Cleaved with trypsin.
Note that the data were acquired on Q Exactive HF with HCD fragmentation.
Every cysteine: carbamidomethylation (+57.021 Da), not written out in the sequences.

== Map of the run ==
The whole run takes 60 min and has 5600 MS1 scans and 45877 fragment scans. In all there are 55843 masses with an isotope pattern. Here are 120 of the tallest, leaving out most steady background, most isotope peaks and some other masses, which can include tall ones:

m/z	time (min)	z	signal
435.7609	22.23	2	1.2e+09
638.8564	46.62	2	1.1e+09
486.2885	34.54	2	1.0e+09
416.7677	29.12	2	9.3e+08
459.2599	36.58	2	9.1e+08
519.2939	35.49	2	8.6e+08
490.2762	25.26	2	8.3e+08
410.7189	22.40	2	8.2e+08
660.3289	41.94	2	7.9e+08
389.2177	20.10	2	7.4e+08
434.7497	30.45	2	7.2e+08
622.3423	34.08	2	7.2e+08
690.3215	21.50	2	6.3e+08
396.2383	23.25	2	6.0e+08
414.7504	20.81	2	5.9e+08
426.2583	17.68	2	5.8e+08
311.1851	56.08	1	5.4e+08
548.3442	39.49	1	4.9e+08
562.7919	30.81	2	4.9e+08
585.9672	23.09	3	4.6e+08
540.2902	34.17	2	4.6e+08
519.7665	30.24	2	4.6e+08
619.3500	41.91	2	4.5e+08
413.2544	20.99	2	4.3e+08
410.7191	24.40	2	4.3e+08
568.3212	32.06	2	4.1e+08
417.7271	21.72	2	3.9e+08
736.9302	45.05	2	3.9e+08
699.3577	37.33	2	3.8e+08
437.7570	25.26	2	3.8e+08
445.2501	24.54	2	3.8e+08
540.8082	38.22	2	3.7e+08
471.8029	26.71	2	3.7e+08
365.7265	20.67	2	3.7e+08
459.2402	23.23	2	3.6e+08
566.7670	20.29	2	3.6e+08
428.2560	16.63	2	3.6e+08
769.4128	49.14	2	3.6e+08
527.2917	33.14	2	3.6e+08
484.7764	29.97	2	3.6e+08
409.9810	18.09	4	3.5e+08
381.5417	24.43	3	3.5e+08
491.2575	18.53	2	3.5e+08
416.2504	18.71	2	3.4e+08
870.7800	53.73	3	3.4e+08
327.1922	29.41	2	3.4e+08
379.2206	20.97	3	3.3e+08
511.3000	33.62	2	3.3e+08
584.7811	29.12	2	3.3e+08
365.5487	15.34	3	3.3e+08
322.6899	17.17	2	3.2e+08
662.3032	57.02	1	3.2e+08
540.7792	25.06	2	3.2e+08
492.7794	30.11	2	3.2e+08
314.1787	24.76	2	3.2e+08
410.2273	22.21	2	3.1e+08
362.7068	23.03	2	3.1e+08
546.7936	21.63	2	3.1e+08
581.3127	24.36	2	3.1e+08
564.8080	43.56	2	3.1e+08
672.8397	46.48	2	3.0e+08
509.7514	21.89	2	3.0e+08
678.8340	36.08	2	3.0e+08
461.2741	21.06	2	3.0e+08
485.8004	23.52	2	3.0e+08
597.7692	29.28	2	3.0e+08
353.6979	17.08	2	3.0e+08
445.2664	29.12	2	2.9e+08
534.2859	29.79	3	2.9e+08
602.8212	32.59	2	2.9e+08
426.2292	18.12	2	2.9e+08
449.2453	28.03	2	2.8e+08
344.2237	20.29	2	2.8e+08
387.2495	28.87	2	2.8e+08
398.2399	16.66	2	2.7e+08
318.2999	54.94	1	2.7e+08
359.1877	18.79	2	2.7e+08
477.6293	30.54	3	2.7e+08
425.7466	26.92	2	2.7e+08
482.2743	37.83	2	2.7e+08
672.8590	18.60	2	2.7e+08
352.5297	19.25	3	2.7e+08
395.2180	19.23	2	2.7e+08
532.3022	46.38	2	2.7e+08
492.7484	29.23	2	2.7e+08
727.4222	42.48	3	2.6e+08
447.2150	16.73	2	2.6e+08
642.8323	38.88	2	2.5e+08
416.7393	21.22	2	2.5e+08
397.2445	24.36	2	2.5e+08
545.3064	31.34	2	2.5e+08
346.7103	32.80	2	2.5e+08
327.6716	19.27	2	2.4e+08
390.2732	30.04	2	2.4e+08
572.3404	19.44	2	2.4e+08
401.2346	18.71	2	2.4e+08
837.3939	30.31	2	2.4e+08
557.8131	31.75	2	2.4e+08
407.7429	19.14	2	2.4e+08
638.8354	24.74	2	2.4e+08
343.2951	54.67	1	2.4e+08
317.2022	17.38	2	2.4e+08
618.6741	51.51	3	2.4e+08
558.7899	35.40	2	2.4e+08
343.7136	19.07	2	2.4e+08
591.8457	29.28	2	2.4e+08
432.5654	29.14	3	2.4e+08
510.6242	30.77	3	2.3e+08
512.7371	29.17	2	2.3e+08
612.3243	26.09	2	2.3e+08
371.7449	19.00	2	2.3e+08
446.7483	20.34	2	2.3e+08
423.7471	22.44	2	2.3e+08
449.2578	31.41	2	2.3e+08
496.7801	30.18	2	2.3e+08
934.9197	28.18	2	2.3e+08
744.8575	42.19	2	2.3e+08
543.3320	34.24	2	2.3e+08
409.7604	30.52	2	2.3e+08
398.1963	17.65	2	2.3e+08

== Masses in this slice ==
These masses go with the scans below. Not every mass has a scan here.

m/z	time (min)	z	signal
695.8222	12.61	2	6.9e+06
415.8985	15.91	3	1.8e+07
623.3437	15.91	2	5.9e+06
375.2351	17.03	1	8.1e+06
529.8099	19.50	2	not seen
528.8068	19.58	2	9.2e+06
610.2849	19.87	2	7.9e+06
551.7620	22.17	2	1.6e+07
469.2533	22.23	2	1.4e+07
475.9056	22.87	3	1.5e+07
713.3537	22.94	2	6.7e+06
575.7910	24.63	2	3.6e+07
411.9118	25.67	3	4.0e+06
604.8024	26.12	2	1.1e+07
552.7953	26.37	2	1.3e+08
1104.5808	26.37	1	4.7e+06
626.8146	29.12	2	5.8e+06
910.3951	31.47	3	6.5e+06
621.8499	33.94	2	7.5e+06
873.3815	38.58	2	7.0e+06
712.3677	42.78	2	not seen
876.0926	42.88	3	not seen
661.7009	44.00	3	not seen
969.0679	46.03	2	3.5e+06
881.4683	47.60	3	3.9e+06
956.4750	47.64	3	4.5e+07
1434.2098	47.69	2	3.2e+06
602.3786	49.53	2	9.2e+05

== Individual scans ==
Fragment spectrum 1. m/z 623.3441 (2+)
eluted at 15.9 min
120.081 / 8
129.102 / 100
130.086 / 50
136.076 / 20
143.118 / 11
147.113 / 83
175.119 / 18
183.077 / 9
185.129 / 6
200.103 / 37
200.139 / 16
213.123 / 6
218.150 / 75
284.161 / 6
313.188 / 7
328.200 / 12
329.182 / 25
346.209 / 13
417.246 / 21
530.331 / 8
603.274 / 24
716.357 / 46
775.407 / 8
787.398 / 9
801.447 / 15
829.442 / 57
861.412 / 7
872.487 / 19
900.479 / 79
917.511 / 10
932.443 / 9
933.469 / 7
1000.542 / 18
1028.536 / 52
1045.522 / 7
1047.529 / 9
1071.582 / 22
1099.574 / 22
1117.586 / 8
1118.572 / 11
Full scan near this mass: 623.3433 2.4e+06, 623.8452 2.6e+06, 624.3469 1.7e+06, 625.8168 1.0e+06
Peptide call: TSREEILAQAK
Match confidence: 99%
Annotation: 147.113 -> y1+, 218.150 -> y2+, 346.209 -> y3+, 417.246 -> y4+, 530.331 -> y5+, 603.274 -> b5+, 716.357 -> b6+, 829.442 -> b7+, 900.479 -> b8+, 1028.536 -> b9+, 1099.574 -> b10+, 129.102 -> y1-H2O+, 130.086 -> y1-NH3+, 200.139 -> y2-H2O+, 328.200 -> y3-H2O+, 329.182 -> y3-NH3+, 801.447 -> a7+, 872.487 -> a8+, 1000.542 -> a9+, 1071.582 -> a10+, 185.129 -> internal LA, 200.103 -> internal AQ, 313.188 -> internal LAQ

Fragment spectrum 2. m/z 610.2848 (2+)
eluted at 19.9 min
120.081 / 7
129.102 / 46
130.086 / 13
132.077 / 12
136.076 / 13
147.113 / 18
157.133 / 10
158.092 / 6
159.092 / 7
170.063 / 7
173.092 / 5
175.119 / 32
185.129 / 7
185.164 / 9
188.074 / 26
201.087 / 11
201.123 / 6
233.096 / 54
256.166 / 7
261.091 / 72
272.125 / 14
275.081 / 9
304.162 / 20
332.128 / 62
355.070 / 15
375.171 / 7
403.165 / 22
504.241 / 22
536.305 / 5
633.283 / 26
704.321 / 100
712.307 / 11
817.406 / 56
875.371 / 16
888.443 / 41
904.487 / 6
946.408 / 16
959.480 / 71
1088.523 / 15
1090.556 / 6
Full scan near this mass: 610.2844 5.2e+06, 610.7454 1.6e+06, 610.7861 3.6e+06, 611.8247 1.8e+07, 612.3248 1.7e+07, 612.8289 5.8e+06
Peptide call: MEAAIAEAEER
Match confidence: 99%
Annotation: 175.119 -> y1+, 304.162 -> y2+, 504.241 -> y4+, 633.283 -> y5+, 704.321 -> y6+, 817.406 -> y7+, 888.443 -> y8+, 959.480 -> y9+, 1088.523 -> y10+, 261.091 -> b2+, 332.128 -> b3+, 403.165 -> b4+, 158.092 -> y1-NH3+, 233.096 -> a2+, 375.171 -> a4+, 157.133 -> internal AI-CO, 173.092 -> internal EA-CO, 185.129 -> internal AI, 201.087 -> internal EA, 256.166 -> internal AAI, 272.125 -> internal EAA

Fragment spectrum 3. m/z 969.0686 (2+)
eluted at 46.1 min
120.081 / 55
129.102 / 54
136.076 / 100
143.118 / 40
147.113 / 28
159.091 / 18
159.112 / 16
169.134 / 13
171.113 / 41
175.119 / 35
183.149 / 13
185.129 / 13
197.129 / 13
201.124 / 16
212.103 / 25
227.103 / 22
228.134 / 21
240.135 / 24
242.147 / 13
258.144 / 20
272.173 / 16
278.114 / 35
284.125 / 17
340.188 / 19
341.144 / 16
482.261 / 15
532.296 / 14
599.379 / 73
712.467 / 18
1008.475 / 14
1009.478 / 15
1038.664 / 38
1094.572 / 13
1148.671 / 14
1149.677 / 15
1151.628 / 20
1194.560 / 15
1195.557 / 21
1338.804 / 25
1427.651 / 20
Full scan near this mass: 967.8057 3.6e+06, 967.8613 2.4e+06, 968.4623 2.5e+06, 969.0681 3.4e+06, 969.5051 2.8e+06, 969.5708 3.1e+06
Peptide call: VALDTVNSVGGIVLPELLK
Match confidence: 90%
Annotation: 147.113 -> y1+, 599.379 -> y5+, 712.467 -> y6+, 1038.664 -> y10+, 1338.804 -> y13+, 171.113 -> b2+, 129.102 -> y1-H2O+, 482.261 -> b5-H2O+, 143.118 -> a2+, 228.134 -> internal GGI, 340.188 -> internal LPE

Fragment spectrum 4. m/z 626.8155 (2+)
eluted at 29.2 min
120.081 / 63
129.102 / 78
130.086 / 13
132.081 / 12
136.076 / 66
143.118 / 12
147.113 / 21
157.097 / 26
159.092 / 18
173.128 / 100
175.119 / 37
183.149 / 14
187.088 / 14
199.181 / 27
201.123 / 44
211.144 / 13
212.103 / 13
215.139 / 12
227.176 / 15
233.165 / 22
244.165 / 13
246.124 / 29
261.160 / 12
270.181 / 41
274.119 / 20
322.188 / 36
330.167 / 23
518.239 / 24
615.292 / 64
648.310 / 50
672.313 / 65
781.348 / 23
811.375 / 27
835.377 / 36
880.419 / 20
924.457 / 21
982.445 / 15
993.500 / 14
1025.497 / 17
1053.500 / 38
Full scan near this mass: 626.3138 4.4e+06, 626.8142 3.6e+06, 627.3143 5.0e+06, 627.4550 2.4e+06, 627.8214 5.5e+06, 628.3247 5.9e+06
Peptide call: GVLFYGPPGCGK via the M+1 peak
Match confidence: 90%
Annotation: 147.113 -> y1+, 518.239 -> y5+, 615.292 -> y6+, 672.313 -> y7+, 835.377 -> y8+, 982.445 -> y9+, 157.097 -> b2+, 270.181 -> b3+, 130.086 -> y1-NH3+, 129.102 -> a2+, 233.165 -> internal LF-CO, 261.160 -> internal LF, 120.081 -> immonium F, 136.076 -> immonium Y

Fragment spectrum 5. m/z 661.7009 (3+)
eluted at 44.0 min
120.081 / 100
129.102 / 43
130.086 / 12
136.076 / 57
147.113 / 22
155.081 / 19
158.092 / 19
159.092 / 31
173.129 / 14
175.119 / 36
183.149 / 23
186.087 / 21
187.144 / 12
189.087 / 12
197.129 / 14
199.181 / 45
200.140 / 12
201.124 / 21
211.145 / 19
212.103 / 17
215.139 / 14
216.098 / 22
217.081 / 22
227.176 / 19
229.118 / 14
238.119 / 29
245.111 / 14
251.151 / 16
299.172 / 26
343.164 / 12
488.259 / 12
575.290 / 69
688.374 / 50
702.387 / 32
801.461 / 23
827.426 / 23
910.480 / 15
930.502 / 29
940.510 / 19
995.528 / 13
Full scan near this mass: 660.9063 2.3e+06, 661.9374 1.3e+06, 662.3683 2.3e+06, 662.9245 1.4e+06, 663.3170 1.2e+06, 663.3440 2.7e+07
Peptide call: IDNLDKQILEIISQNAR
Match confidence: 99%
Annotation: 175.119 -> y1+, 488.259 -> y4+, 575.290 -> y5+, 688.374 -> y6+, 801.461 -> y7+, 930.502 -> y8+, 229.118 -> b2+, 343.164 -> b3+, 827.426 -> b7+, 940.510 -> b8+, 158.092 -> y1-NH3+, 201.124 -> a2+

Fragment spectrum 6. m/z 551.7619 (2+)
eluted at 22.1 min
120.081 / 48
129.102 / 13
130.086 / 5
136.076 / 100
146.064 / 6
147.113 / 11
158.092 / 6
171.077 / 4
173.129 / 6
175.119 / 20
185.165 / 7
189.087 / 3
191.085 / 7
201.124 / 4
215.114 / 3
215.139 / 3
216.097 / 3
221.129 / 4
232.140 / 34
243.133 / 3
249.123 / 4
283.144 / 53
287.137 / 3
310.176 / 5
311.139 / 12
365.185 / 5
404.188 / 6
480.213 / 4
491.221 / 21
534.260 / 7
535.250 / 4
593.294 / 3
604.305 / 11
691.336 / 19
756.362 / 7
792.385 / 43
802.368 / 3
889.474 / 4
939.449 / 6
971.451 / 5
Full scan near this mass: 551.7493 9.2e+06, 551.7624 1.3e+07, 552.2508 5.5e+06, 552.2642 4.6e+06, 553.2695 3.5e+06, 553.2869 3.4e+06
Peptide call: YFTSLSGDGR
Match confidence: 99%
Annotation: 175.119 -> y1+, 232.140 -> y2+, 404.188 -> y4+, 491.221 -> y5+, 604.305 -> y6+, 691.336 -> y7+, 792.385 -> y8+, 939.449 -> y9+, 311.139 -> b2+, 756.362 -> b7+, 158.092 -> y1-NH3+, 215.114 -> y2-NH3+, 283.144 -> a2+, 171.077 -> internal TS-H2O, 173.129 -> internal SL-CO, 189.087 -> internal TS, 201.124 -> internal SL, 221.129 -> internal FT-CO, 249.123 -> internal FT, 120.081 -> immonium F, 136.076 -> immonium Y
Looks chimeric with: MSQYLDSMK, charge 2, m/z 551.75; its peaks: 147.113 -> y1+, 365.185 -> y3+, 480.213 -> y4+, 593.294 -> y5+, 971.451 -> y8+

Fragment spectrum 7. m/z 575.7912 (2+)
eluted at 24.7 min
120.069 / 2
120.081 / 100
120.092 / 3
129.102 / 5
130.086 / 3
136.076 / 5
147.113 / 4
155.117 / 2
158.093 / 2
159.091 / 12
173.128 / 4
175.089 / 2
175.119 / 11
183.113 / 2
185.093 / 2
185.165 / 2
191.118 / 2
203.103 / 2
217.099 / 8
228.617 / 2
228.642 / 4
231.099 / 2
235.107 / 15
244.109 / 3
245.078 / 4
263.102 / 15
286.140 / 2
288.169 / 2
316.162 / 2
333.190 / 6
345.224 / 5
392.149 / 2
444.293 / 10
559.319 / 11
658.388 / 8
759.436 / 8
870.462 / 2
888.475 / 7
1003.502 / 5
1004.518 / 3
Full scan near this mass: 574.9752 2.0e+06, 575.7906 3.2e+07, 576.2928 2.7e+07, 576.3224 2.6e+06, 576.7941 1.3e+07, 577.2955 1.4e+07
Peptide call: FDETVDVAVR
Match confidence: 99%
Annotation: 175.119 -> y1+, 345.224 -> y3+, 444.293 -> y4+, 559.319 -> y5+, 658.388 -> y6+, 759.436 -> y7+, 888.475 -> y8+, 1003.502 -> y9+, 263.102 -> b2+, 392.149 -> b3+, 158.093 -> y1-NH3+, 870.462 -> y8-H2O+, 235.107 -> a2+, 203.103 -> internal ET-CO, 231.099 -> internal ET, 245.078 -> internal DE, 286.140 -> internal DVA, 120.081 -> immonium F

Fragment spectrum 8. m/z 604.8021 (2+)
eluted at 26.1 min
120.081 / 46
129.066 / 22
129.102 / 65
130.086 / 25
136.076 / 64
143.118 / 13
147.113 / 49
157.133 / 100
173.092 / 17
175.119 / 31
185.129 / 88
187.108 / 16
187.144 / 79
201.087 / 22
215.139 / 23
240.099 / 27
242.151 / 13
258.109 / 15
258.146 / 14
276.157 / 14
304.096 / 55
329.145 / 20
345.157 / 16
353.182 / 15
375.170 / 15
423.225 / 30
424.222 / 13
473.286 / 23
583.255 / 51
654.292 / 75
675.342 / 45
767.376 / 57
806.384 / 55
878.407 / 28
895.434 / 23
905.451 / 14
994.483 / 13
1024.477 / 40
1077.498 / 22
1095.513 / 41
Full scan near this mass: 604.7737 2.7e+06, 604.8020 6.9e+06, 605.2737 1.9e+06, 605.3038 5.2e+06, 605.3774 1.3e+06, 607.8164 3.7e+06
Peptide call: IAEQLACFEK
Match confidence: 99%
Annotation: 147.113 -> y1+, 276.157 -> y2+, 423.225 -> y3+, 583.255 -> y4+, 654.292 -> y5+, 767.376 -> y6+, 895.434 -> y7+, 1024.477 -> y8+, 1095.513 -> y9+, 185.129 -> b2+, 129.102 -> y1-H2O+, 130.086 -> y1-NH3+, 258.146 -> y2-H2O+, 878.407 -> y7-NH3+, 1077.498 -> y9-H2O+, 424.222 -> b4-H2O+, 157.133 -> a2+, 173.092 -> internal AE-CO, 201.087 -> internal AE, 240.099 -> internal EQ-H2O, 242.151 -> internal QL, 258.109 -> internal EQ, 329.145 -> internal AEQ, 345.157 -> internal LAC, 120.081 -> immonium F
Looks chimeric with: MGDVMSDLQGR, charge 2, m/z 604.77; its peaks: 175.119 -> y1+, 304.096 -> b3+, 473.286 -> y4+, 675.342 -> y6+, 806.384 -> y7+, 905.451 -> y8+

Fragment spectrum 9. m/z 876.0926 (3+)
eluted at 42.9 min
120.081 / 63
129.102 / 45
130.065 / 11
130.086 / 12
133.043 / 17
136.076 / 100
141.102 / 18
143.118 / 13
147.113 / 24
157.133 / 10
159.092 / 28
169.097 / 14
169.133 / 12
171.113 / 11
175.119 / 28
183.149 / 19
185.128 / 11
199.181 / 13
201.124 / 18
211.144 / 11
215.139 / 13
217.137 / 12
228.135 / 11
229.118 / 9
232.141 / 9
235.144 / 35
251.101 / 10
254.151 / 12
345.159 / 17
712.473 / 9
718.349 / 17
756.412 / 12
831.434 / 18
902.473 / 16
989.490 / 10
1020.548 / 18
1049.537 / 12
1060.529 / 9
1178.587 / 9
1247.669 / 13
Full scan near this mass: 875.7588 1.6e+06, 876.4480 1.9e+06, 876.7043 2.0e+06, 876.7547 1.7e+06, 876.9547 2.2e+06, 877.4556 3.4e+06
Peptide call: no reliable match

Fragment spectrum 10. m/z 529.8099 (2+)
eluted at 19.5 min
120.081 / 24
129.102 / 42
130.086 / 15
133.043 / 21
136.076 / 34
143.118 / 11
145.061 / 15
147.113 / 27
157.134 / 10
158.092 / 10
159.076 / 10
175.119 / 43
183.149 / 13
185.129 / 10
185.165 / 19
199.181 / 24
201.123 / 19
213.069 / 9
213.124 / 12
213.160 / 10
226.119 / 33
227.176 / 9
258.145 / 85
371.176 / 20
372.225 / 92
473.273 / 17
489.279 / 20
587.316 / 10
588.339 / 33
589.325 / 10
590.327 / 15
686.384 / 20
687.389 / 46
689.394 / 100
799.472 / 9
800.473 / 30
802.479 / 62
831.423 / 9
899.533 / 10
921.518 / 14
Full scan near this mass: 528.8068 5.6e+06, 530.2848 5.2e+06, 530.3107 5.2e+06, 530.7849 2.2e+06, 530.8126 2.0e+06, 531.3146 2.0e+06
Peptide call: SGLIVNTPQK via the M+2 peak
Match confidence: 99%
Annotation: 147.113 -> y1+, 372.225 -> y3+, 473.273 -> y4+, 587.316 -> y5+, 686.384 -> y6+, 799.472 -> y7+, 145.061 -> b2+, 258.145 -> b3+, 129.102 -> y1-H2O+, 130.086 -> y1-NH3+, 687.389 -> y6+ M+1, 800.473 -> y7+ M+1

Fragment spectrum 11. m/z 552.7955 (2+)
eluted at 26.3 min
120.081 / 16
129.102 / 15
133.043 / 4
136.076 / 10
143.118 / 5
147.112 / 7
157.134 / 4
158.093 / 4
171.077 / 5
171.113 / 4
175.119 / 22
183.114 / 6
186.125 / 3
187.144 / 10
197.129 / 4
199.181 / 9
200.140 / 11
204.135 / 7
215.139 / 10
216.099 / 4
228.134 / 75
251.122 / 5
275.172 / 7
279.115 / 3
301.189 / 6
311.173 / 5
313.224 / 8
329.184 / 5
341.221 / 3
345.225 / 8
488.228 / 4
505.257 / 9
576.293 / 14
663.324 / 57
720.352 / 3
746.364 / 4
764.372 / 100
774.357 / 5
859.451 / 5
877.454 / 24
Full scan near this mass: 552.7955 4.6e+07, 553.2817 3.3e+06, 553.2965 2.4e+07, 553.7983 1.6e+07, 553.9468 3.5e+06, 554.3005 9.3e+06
Peptide call: GGLLTSACGLR
Match confidence: 99%
Annotation: 175.119 -> y1+, 345.225 -> y3+, 505.257 -> y4+, 576.293 -> y5+, 663.324 -> y6+, 764.372 -> y7+, 877.454 -> y8+, 228.134 -> b3+, 341.221 -> b4+, 158.093 -> y1-NH3+, 488.228 -> y4-NH3+, 746.364 -> y7-H2O+, 859.451 -> y8-H2O+, 200.140 -> a3+, 313.224 -> a4+, 143.118 -> internal GL-CO, 171.113 -> internal GL, 187.144 -> internal LT-CO, 197.129 -> internal LT-H2O, 215.139 -> internal LT, 133.043 -> immonium C(cam)

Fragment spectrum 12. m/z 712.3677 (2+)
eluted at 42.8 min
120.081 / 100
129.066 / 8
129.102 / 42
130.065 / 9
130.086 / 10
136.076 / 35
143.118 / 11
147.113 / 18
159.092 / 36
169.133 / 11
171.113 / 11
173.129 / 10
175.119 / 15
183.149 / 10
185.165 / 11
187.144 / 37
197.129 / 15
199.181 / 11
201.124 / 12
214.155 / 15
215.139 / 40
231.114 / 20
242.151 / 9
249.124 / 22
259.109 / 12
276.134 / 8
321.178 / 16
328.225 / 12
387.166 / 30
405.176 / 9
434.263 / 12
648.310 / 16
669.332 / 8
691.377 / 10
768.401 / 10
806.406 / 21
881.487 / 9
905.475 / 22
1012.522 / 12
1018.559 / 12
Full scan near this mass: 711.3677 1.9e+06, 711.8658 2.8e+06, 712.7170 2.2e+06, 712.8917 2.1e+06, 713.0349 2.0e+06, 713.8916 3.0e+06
Peptide call: EFQLVDAWLSSK via the M+1 peak
Match confidence: 99%
Annotation: 147.113 -> y1+, 321.178 -> y3+, 434.263 -> y4+, 691.377 -> y6+, 806.406 -> y7+, 905.475 -> y8+, 1018.559 -> y9+, 405.176 -> b3+, 129.102 -> y1-H2O+, 130.086 -> y1-NH3+, 259.109 -> b2-H2O+, 387.166 -> b3-H2O+, 249.124 -> a2+, 173.129 -> internal LS-CO, 201.124 -> internal LS, 214.155 -> internal QL-CO, 242.151 -> internal QL, 276.134 -> internal FQ, 120.081 -> immonium F, 159.092 -> immonium W

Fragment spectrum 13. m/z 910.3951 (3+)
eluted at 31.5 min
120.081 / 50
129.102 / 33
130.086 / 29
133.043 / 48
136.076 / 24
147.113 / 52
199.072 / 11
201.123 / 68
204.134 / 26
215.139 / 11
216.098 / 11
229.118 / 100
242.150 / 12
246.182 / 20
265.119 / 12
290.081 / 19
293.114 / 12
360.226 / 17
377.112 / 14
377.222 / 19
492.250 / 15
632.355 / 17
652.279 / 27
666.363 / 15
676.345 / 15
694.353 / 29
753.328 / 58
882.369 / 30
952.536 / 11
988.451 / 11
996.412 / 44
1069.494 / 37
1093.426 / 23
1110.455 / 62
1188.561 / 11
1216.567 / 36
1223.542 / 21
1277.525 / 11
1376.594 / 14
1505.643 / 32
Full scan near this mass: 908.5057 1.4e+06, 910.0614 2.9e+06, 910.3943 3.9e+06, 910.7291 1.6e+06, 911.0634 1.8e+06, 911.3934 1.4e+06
Peptide call: VEIQSHPYDFCELNNETCDMVK via the M+1 peak
Match confidence: 99%
Annotation: 147.113 -> y1+, 246.182 -> y2+, 377.222 -> y3+, 492.250 -> y4+, 652.279 -> y5+, 753.328 -> y6+, 882.369 -> y7+, 996.412 -> y8+, 1110.455 -> y9+, 1223.542 -> y10+, 229.118 -> b2+, 694.353 -> b6+, 1069.494 -> b9+, 1216.567 -> b10+, 1376.594 -> b11+, 1505.643 -> b12+, 129.102 -> y1-H2O+, 130.086 -> y1-NH3+, 1093.426 -> y9-NH3+, 676.345 -> b6-H2O+, 201.123 -> a2+, 1188.561 -> a10+, 216.098 -> internal QS, 242.150 -> internal IQ, 290.081 -> internal CE, 377.112 -> internal TCD, 120.081 -> immonium F, 133.043 -> immonium C(cam), 136.076 -> immonium Y

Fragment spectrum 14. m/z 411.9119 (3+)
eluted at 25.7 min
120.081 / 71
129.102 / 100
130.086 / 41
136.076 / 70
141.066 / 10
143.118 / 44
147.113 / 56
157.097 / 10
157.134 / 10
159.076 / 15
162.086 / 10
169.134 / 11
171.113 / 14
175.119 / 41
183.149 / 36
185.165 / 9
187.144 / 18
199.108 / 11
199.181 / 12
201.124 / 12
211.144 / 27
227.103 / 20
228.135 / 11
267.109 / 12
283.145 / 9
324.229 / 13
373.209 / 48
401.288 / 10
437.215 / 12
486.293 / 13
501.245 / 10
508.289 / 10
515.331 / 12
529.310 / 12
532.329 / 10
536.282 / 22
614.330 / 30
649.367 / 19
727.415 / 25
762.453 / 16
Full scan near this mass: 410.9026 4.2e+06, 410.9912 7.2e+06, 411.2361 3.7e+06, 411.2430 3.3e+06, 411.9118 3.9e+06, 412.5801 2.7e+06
Peptide call: VGIEHVILPEK
Match confidence: 99%
Annotation: 147.113 -> y1+, 373.209 -> y3+, 486.293 -> y4+, 157.097 -> b2+, 536.282 -> b5+, 130.086 -> y1-NH3+, 129.102 -> a2+, 508.289 -> a5+, 324.229 -> internal ILP, 437.215 -> internal GIEH

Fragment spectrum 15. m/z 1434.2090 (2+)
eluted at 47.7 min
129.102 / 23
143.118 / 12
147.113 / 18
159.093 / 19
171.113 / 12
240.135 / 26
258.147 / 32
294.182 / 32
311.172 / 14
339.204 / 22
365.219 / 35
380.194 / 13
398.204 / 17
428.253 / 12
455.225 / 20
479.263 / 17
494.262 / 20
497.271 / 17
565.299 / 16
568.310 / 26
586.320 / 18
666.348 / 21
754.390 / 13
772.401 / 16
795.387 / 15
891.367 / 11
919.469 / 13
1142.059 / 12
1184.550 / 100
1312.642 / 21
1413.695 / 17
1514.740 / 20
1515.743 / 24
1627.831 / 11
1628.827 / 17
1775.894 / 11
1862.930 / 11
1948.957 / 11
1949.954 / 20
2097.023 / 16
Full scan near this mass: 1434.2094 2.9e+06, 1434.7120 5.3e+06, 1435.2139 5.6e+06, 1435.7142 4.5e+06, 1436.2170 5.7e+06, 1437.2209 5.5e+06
Peptide call: GLSVASAWFSSFLTTKPYEETAEAFK
Match confidence: 99%
Annotation: 147.113 -> y1+, 294.182 -> y2+, 365.219 -> y3+, 494.262 -> y4+, 565.299 -> y5+, 666.348 -> y6+, 795.387 -> y7+, 1184.550 -> y10+, 1312.642 -> y11+, 1413.695 -> y12+, 1514.740 -> y13+, 1627.831 -> y14+, 1948.957 -> y17+, 171.113 -> b2+, 258.147 -> b3+, 428.253 -> b5+, 586.320 -> b7+, 772.401 -> b8+, 919.469 -> b9+, 129.102 -> y1-H2O+, 240.135 -> b3-H2O+, 339.204 -> b4-H2O+, 497.271 -> b6-H2O+, 568.310 -> b7-H2O+, 754.390 -> b8-H2O+, 143.118 -> a2+, 159.093 -> immonium W, 1515.743 -> y13+ M+1, 1628.827 -> y14+ M+1, 1949.954 -> y17+ M+1

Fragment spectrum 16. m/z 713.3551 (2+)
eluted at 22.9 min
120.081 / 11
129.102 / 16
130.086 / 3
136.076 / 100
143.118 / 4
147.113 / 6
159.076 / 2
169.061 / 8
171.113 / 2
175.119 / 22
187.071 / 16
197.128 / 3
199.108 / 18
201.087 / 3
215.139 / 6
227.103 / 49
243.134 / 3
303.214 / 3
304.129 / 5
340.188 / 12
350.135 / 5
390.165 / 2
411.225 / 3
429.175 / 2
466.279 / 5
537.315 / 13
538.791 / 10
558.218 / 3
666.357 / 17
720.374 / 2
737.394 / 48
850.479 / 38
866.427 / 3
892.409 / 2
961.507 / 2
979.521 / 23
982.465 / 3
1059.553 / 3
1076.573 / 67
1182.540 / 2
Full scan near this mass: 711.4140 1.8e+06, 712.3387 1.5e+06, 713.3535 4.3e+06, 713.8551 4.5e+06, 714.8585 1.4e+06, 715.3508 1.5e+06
Peptide call: EGYPEIAEAYKR
Match confidence: 99%
Annotation: 175.119 -> y1+, 303.214 -> y2+, 466.279 -> y3+, 537.315 -> y4+, 666.357 -> y5+, 737.394 -> y6+, 850.479 -> y7+, 979.521 -> y8+, 1076.573 -> y9+, 538.791 -> y9++, 187.071 -> b2+, 350.135 -> b3+, 720.374 -> y6-NH3+, 961.507 -> y8-H2O+, 1059.553 -> y9-NH3+, 169.061 -> b2-H2O+, 429.175 -> b4-H2O+, 558.218 -> b5-H2O+, 159.076 -> a2+, 199.108 -> internal PE-CO, 201.087 -> internal AE, 215.139 -> internal EI-CO, 227.103 -> internal PE, 243.134 -> internal EI, 340.188 -> internal PEI, 390.165 -> internal YPE, 411.225 -> internal PEIA, 136.076 -> immonium Y

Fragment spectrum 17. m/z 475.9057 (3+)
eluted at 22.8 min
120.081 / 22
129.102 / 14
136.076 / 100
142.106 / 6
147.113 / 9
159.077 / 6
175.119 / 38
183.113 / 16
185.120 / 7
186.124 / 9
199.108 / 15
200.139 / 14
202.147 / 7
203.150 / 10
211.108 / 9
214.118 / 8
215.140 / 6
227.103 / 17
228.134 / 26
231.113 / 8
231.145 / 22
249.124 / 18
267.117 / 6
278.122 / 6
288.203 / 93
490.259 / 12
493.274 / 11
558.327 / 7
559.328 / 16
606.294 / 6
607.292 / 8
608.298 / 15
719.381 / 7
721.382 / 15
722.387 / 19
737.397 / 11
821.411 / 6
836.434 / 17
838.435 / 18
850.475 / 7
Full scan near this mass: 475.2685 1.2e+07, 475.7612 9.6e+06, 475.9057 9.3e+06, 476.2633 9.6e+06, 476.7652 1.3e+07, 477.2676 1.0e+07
The same neutral mass as scan 16, in a different charge state and at about the same time. Shared peaks include scan 16's y1+, y6+ and y7+.
Peptide call: EGYPEIAEAYKR
Match confidence: 90%
Annotation: 175.119 -> y1+, 737.397 -> y6+, 850.475 -> y7+, 490.259 -> y8++, 719.381 -> y6-H2O+, 159.077 -> a2+, 136.076 -> immonium Y

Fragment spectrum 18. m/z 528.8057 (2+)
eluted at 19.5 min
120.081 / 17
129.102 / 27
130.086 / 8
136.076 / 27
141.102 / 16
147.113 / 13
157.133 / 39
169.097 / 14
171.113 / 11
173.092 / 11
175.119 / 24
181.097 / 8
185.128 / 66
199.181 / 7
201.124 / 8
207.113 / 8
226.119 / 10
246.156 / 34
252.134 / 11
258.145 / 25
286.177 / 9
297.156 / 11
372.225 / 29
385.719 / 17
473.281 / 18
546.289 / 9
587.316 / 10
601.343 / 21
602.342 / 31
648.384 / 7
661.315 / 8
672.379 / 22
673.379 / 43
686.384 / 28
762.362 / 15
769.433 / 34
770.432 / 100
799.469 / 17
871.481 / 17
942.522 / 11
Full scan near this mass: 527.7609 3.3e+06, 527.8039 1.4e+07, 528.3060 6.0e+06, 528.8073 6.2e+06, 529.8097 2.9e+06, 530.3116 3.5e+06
Peptide call: SGLIVNTPQK
Match confidence: 98%
Annotation: 147.113 -> y1+, 372.225 -> y3+, 587.316 -> y5+, 686.384 -> y6+, 799.469 -> y7+, 258.145 -> b3+, 129.102 -> y1-H2O+, 130.086 -> y1-NH3+
Looks chimeric with: LATPAQLNAR, charge 2, m/z 527.80; its peaks: 175.119 -> y1+, 185.128 -> b2+, 246.156 -> y2+, 286.177 -> b3+, 473.281 -> y4+, 601.343 -> y5+, 672.379 -> y6+, 769.433 -> y7+

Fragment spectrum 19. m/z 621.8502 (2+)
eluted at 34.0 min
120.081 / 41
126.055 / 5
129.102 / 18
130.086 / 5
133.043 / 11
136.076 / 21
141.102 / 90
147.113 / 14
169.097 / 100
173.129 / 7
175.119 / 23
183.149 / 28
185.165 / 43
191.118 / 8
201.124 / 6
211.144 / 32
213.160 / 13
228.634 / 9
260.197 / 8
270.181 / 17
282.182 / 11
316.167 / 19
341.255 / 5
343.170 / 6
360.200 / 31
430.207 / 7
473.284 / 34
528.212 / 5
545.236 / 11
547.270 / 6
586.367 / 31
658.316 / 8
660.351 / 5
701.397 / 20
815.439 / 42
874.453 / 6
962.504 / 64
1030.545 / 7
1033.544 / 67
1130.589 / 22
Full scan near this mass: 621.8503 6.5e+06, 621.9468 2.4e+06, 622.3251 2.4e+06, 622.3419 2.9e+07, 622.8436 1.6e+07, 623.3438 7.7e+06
Peptide call: VLGVVDIGDDIK
Match confidence: 90%
Annotation: 147.113 -> y1+, 260.197 -> y2+, 547.270 -> y5+, 660.351 -> y6+, 874.453 -> y8+, 1030.545 -> y10+, 213.160 -> b2+, 270.181 -> b3+, 129.102 -> y1-H2O+, 130.086 -> y1-NH3+, 185.165 -> a2+

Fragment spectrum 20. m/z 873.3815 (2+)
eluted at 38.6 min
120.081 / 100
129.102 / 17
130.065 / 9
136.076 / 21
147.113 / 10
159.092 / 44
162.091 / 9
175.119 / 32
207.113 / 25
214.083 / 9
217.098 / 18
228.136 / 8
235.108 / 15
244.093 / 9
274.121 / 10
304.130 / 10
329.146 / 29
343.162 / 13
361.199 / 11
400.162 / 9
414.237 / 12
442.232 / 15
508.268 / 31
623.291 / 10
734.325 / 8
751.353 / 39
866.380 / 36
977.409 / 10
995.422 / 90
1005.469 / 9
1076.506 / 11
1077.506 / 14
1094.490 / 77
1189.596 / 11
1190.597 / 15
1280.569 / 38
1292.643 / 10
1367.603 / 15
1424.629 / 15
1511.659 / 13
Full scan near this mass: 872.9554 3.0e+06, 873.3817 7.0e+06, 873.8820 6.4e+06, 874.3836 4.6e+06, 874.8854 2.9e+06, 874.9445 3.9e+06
Peptide call: FSSGSWVEDQDFWR
Match confidence: 99%
Annotation: 175.119 -> y1+, 361.199 -> y2+, 508.268 -> y3+, 623.291 -> y4+, 866.380 -> y6+, 1094.490 -> y8+, 1280.569 -> y9+, 1367.603 -> y10+, 1424.629 -> y11+, 1511.659 -> y12+, 235.108 -> b2+, 734.325 -> y5-NH3+, 217.098 -> b2-H2O+, 304.130 -> b3-H2O+, 977.409 -> b9-H2O+, 207.113 -> a2+, 244.093 -> internal DQ, 274.121 -> internal SW, 120.081 -> immonium F, 159.092 -> immonium W

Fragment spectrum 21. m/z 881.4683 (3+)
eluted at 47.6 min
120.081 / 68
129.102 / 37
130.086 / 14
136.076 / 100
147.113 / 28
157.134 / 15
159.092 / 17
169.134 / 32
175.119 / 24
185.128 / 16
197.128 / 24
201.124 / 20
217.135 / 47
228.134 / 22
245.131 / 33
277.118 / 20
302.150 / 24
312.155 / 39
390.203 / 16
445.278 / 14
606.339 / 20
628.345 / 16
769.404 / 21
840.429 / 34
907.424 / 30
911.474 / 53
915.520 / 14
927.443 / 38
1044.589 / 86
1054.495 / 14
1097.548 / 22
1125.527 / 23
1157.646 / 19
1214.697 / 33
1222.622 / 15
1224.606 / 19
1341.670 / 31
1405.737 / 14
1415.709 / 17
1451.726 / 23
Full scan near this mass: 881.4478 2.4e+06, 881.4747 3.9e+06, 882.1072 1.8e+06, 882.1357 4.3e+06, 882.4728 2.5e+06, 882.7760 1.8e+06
Peptide call: HQGIVAYAAPVDYVELEDILNLAK via the M+1 peak
Match confidence: 90%
Annotation: 147.113 -> y1+, 445.278 -> y4+, 915.520 -> y8+, 1157.646 -> y10+, 606.339 -> b6+, 769.404 -> b7+, 840.429 -> b8+, 911.474 -> b9+, 1222.622 -> b12+, 129.102 -> y1-H2O+, 130.086 -> y1-NH3+, 201.124 -> y2-NH3+, 312.155 -> internal PVD, 136.076 -> immonium Y

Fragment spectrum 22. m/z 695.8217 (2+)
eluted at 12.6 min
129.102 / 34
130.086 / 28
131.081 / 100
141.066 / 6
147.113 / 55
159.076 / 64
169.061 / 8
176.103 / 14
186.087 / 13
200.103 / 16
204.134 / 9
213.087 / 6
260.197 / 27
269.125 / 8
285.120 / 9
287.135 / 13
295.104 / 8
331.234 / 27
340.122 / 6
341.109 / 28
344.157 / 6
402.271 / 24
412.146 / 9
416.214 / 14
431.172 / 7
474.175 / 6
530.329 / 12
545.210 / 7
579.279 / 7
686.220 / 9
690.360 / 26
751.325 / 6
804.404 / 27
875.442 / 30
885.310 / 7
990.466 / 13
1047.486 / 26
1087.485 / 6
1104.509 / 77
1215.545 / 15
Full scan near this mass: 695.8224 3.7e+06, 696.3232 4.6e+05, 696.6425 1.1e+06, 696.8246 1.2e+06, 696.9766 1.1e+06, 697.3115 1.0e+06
Peptide call: ASAGDNANNPNAFK
Match confidence: 85%
Annotation: 147.113 -> y1+, 690.360 -> y6+, 804.404 -> y7+, 875.442 -> y8+, 1104.509 -> y10+, 159.076 -> b2+, 287.135 -> b4+, 129.102 -> y1-H2O+, 130.086 -> y1-NH3+, 1087.485 -> y10-NH3+, 1215.545 -> y12-NH3+, 141.066 -> b2-H2O+, 269.125 -> b4-H2O+, 131.081 -> a2+, 186.087 -> internal NA

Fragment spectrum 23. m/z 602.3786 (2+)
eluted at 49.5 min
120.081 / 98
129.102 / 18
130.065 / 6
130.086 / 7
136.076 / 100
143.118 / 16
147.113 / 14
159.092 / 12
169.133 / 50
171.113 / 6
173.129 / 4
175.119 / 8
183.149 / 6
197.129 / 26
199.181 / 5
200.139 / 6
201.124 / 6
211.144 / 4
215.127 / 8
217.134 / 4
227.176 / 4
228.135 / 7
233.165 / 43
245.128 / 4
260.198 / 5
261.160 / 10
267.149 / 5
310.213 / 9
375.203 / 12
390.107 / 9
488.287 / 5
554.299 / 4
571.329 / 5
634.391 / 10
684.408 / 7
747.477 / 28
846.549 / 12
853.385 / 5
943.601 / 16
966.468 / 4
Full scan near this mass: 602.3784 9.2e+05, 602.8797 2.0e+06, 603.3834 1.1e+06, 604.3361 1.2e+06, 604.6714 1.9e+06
Peptide call: FLPVLFNLLK
Match confidence: 99%
Annotation: 147.113 -> y1+, 260.198 -> y2+, 634.391 -> y5+, 747.477 -> y6+, 846.549 -> y7+, 943.601 -> y8+, 261.160 -> b2+, 129.102 -> y1-H2O+, 130.086 -> y1-NH3+, 233.165 -> a2+, 310.213 -> internal LPV, 375.203 -> internal LFN, 488.287 -> internal LFNL, 571.329 -> internal PVLFN, 684.408 -> internal PVLFNL, 120.081 -> immonium F

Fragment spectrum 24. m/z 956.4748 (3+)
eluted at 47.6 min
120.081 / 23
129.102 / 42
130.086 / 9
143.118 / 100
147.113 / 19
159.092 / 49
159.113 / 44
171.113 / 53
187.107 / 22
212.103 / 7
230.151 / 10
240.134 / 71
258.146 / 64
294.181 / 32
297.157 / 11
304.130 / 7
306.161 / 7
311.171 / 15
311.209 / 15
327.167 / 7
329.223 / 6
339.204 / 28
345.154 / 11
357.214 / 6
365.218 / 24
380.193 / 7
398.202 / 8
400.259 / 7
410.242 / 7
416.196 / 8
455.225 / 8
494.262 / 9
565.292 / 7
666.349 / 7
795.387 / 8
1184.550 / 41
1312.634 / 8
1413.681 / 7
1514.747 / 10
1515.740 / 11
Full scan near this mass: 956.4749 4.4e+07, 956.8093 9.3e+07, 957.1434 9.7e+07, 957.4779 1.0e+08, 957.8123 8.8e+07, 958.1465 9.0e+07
The same neutral mass as scan 15, in a different charge state and at about the same time. The peaks in common include that scan's y4+, y5+, y6+, y7+, y10+, y11+, y12+ and y13+.
Peptide call: GLSVASAWFSSFLTTKPYEETAEAFK
Match confidence: 99%
Annotation: 147.113 -> y1+, 294.181 -> y2+, 365.218 -> y3+, 494.262 -> y4+, 565.292 -> y5+, 666.349 -> y6+, 795.387 -> y7+, 398.202 -> y7++, 1184.550 -> y10+, 1312.634 -> y11+, 1413.681 -> y12+, 1514.747 -> y13+, 171.113 -> b2+, 258.146 -> b3+, 357.214 -> b4+, 129.102 -> y1-H2O+, 130.086 -> y1-NH3+, 240.134 -> b3-H2O+, 339.204 -> b4-H2O+, 410.242 -> b5-H2O+, 143.118 -> a2+, 230.151 -> a3+, 159.113 -> internal SV-CO, 187.107 -> internal SV, 345.154 -> internal SAW, 416.196 -> internal ASAW, 120.081 -> immonium F, 159.092 -> immonium W, 1515.740 -> y13+ M+1

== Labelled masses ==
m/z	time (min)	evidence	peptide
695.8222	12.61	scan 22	ASAGDNANNPNAFK
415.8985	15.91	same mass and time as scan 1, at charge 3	TSREEILAQAK
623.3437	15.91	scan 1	TSREEILAQAK
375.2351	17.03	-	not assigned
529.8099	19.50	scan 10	SGLIVNTPQK via the M+2 peak
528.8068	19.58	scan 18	SGLIVNTPQK
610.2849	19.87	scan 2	MEAAIAEAEER
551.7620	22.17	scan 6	YFTSLSGDGR
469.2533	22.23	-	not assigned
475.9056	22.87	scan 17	EGYPEIAEAYKR
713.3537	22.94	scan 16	EGYPEIAEAYKR
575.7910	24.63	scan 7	FDETVDVAVR
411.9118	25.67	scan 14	VGIEHVILPEK
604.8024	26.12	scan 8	IAEQLACFEK
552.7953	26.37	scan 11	GGLLTSACGLR
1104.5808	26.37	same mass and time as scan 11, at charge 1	GGLLTSACGLR
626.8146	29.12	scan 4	GVLFYGPPGCGK via the M+1 peak
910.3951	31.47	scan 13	VEIQSHPYDFCELNNETCDMVK via the M+1 peak
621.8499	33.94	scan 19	VLGVVDIGDDIK
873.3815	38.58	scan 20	FSSGSWVEDQDFWR
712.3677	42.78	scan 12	EFQLVDAWLSSK via the M+1 peak
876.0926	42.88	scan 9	not assigned
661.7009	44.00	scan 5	IDNLDKQILEIISQNAR
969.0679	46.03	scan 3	VALDTVNSVGGIVLPELLK
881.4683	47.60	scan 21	HQGIVAYAAPVDYVELEDILNLAK via the M+1 peak
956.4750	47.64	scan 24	GLSVASAWFSSFLTTKPYEETAEAFK
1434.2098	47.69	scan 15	GLSVASAWFSSFLTTKPYEETAEAFK
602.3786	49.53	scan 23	FLPVLFNLLK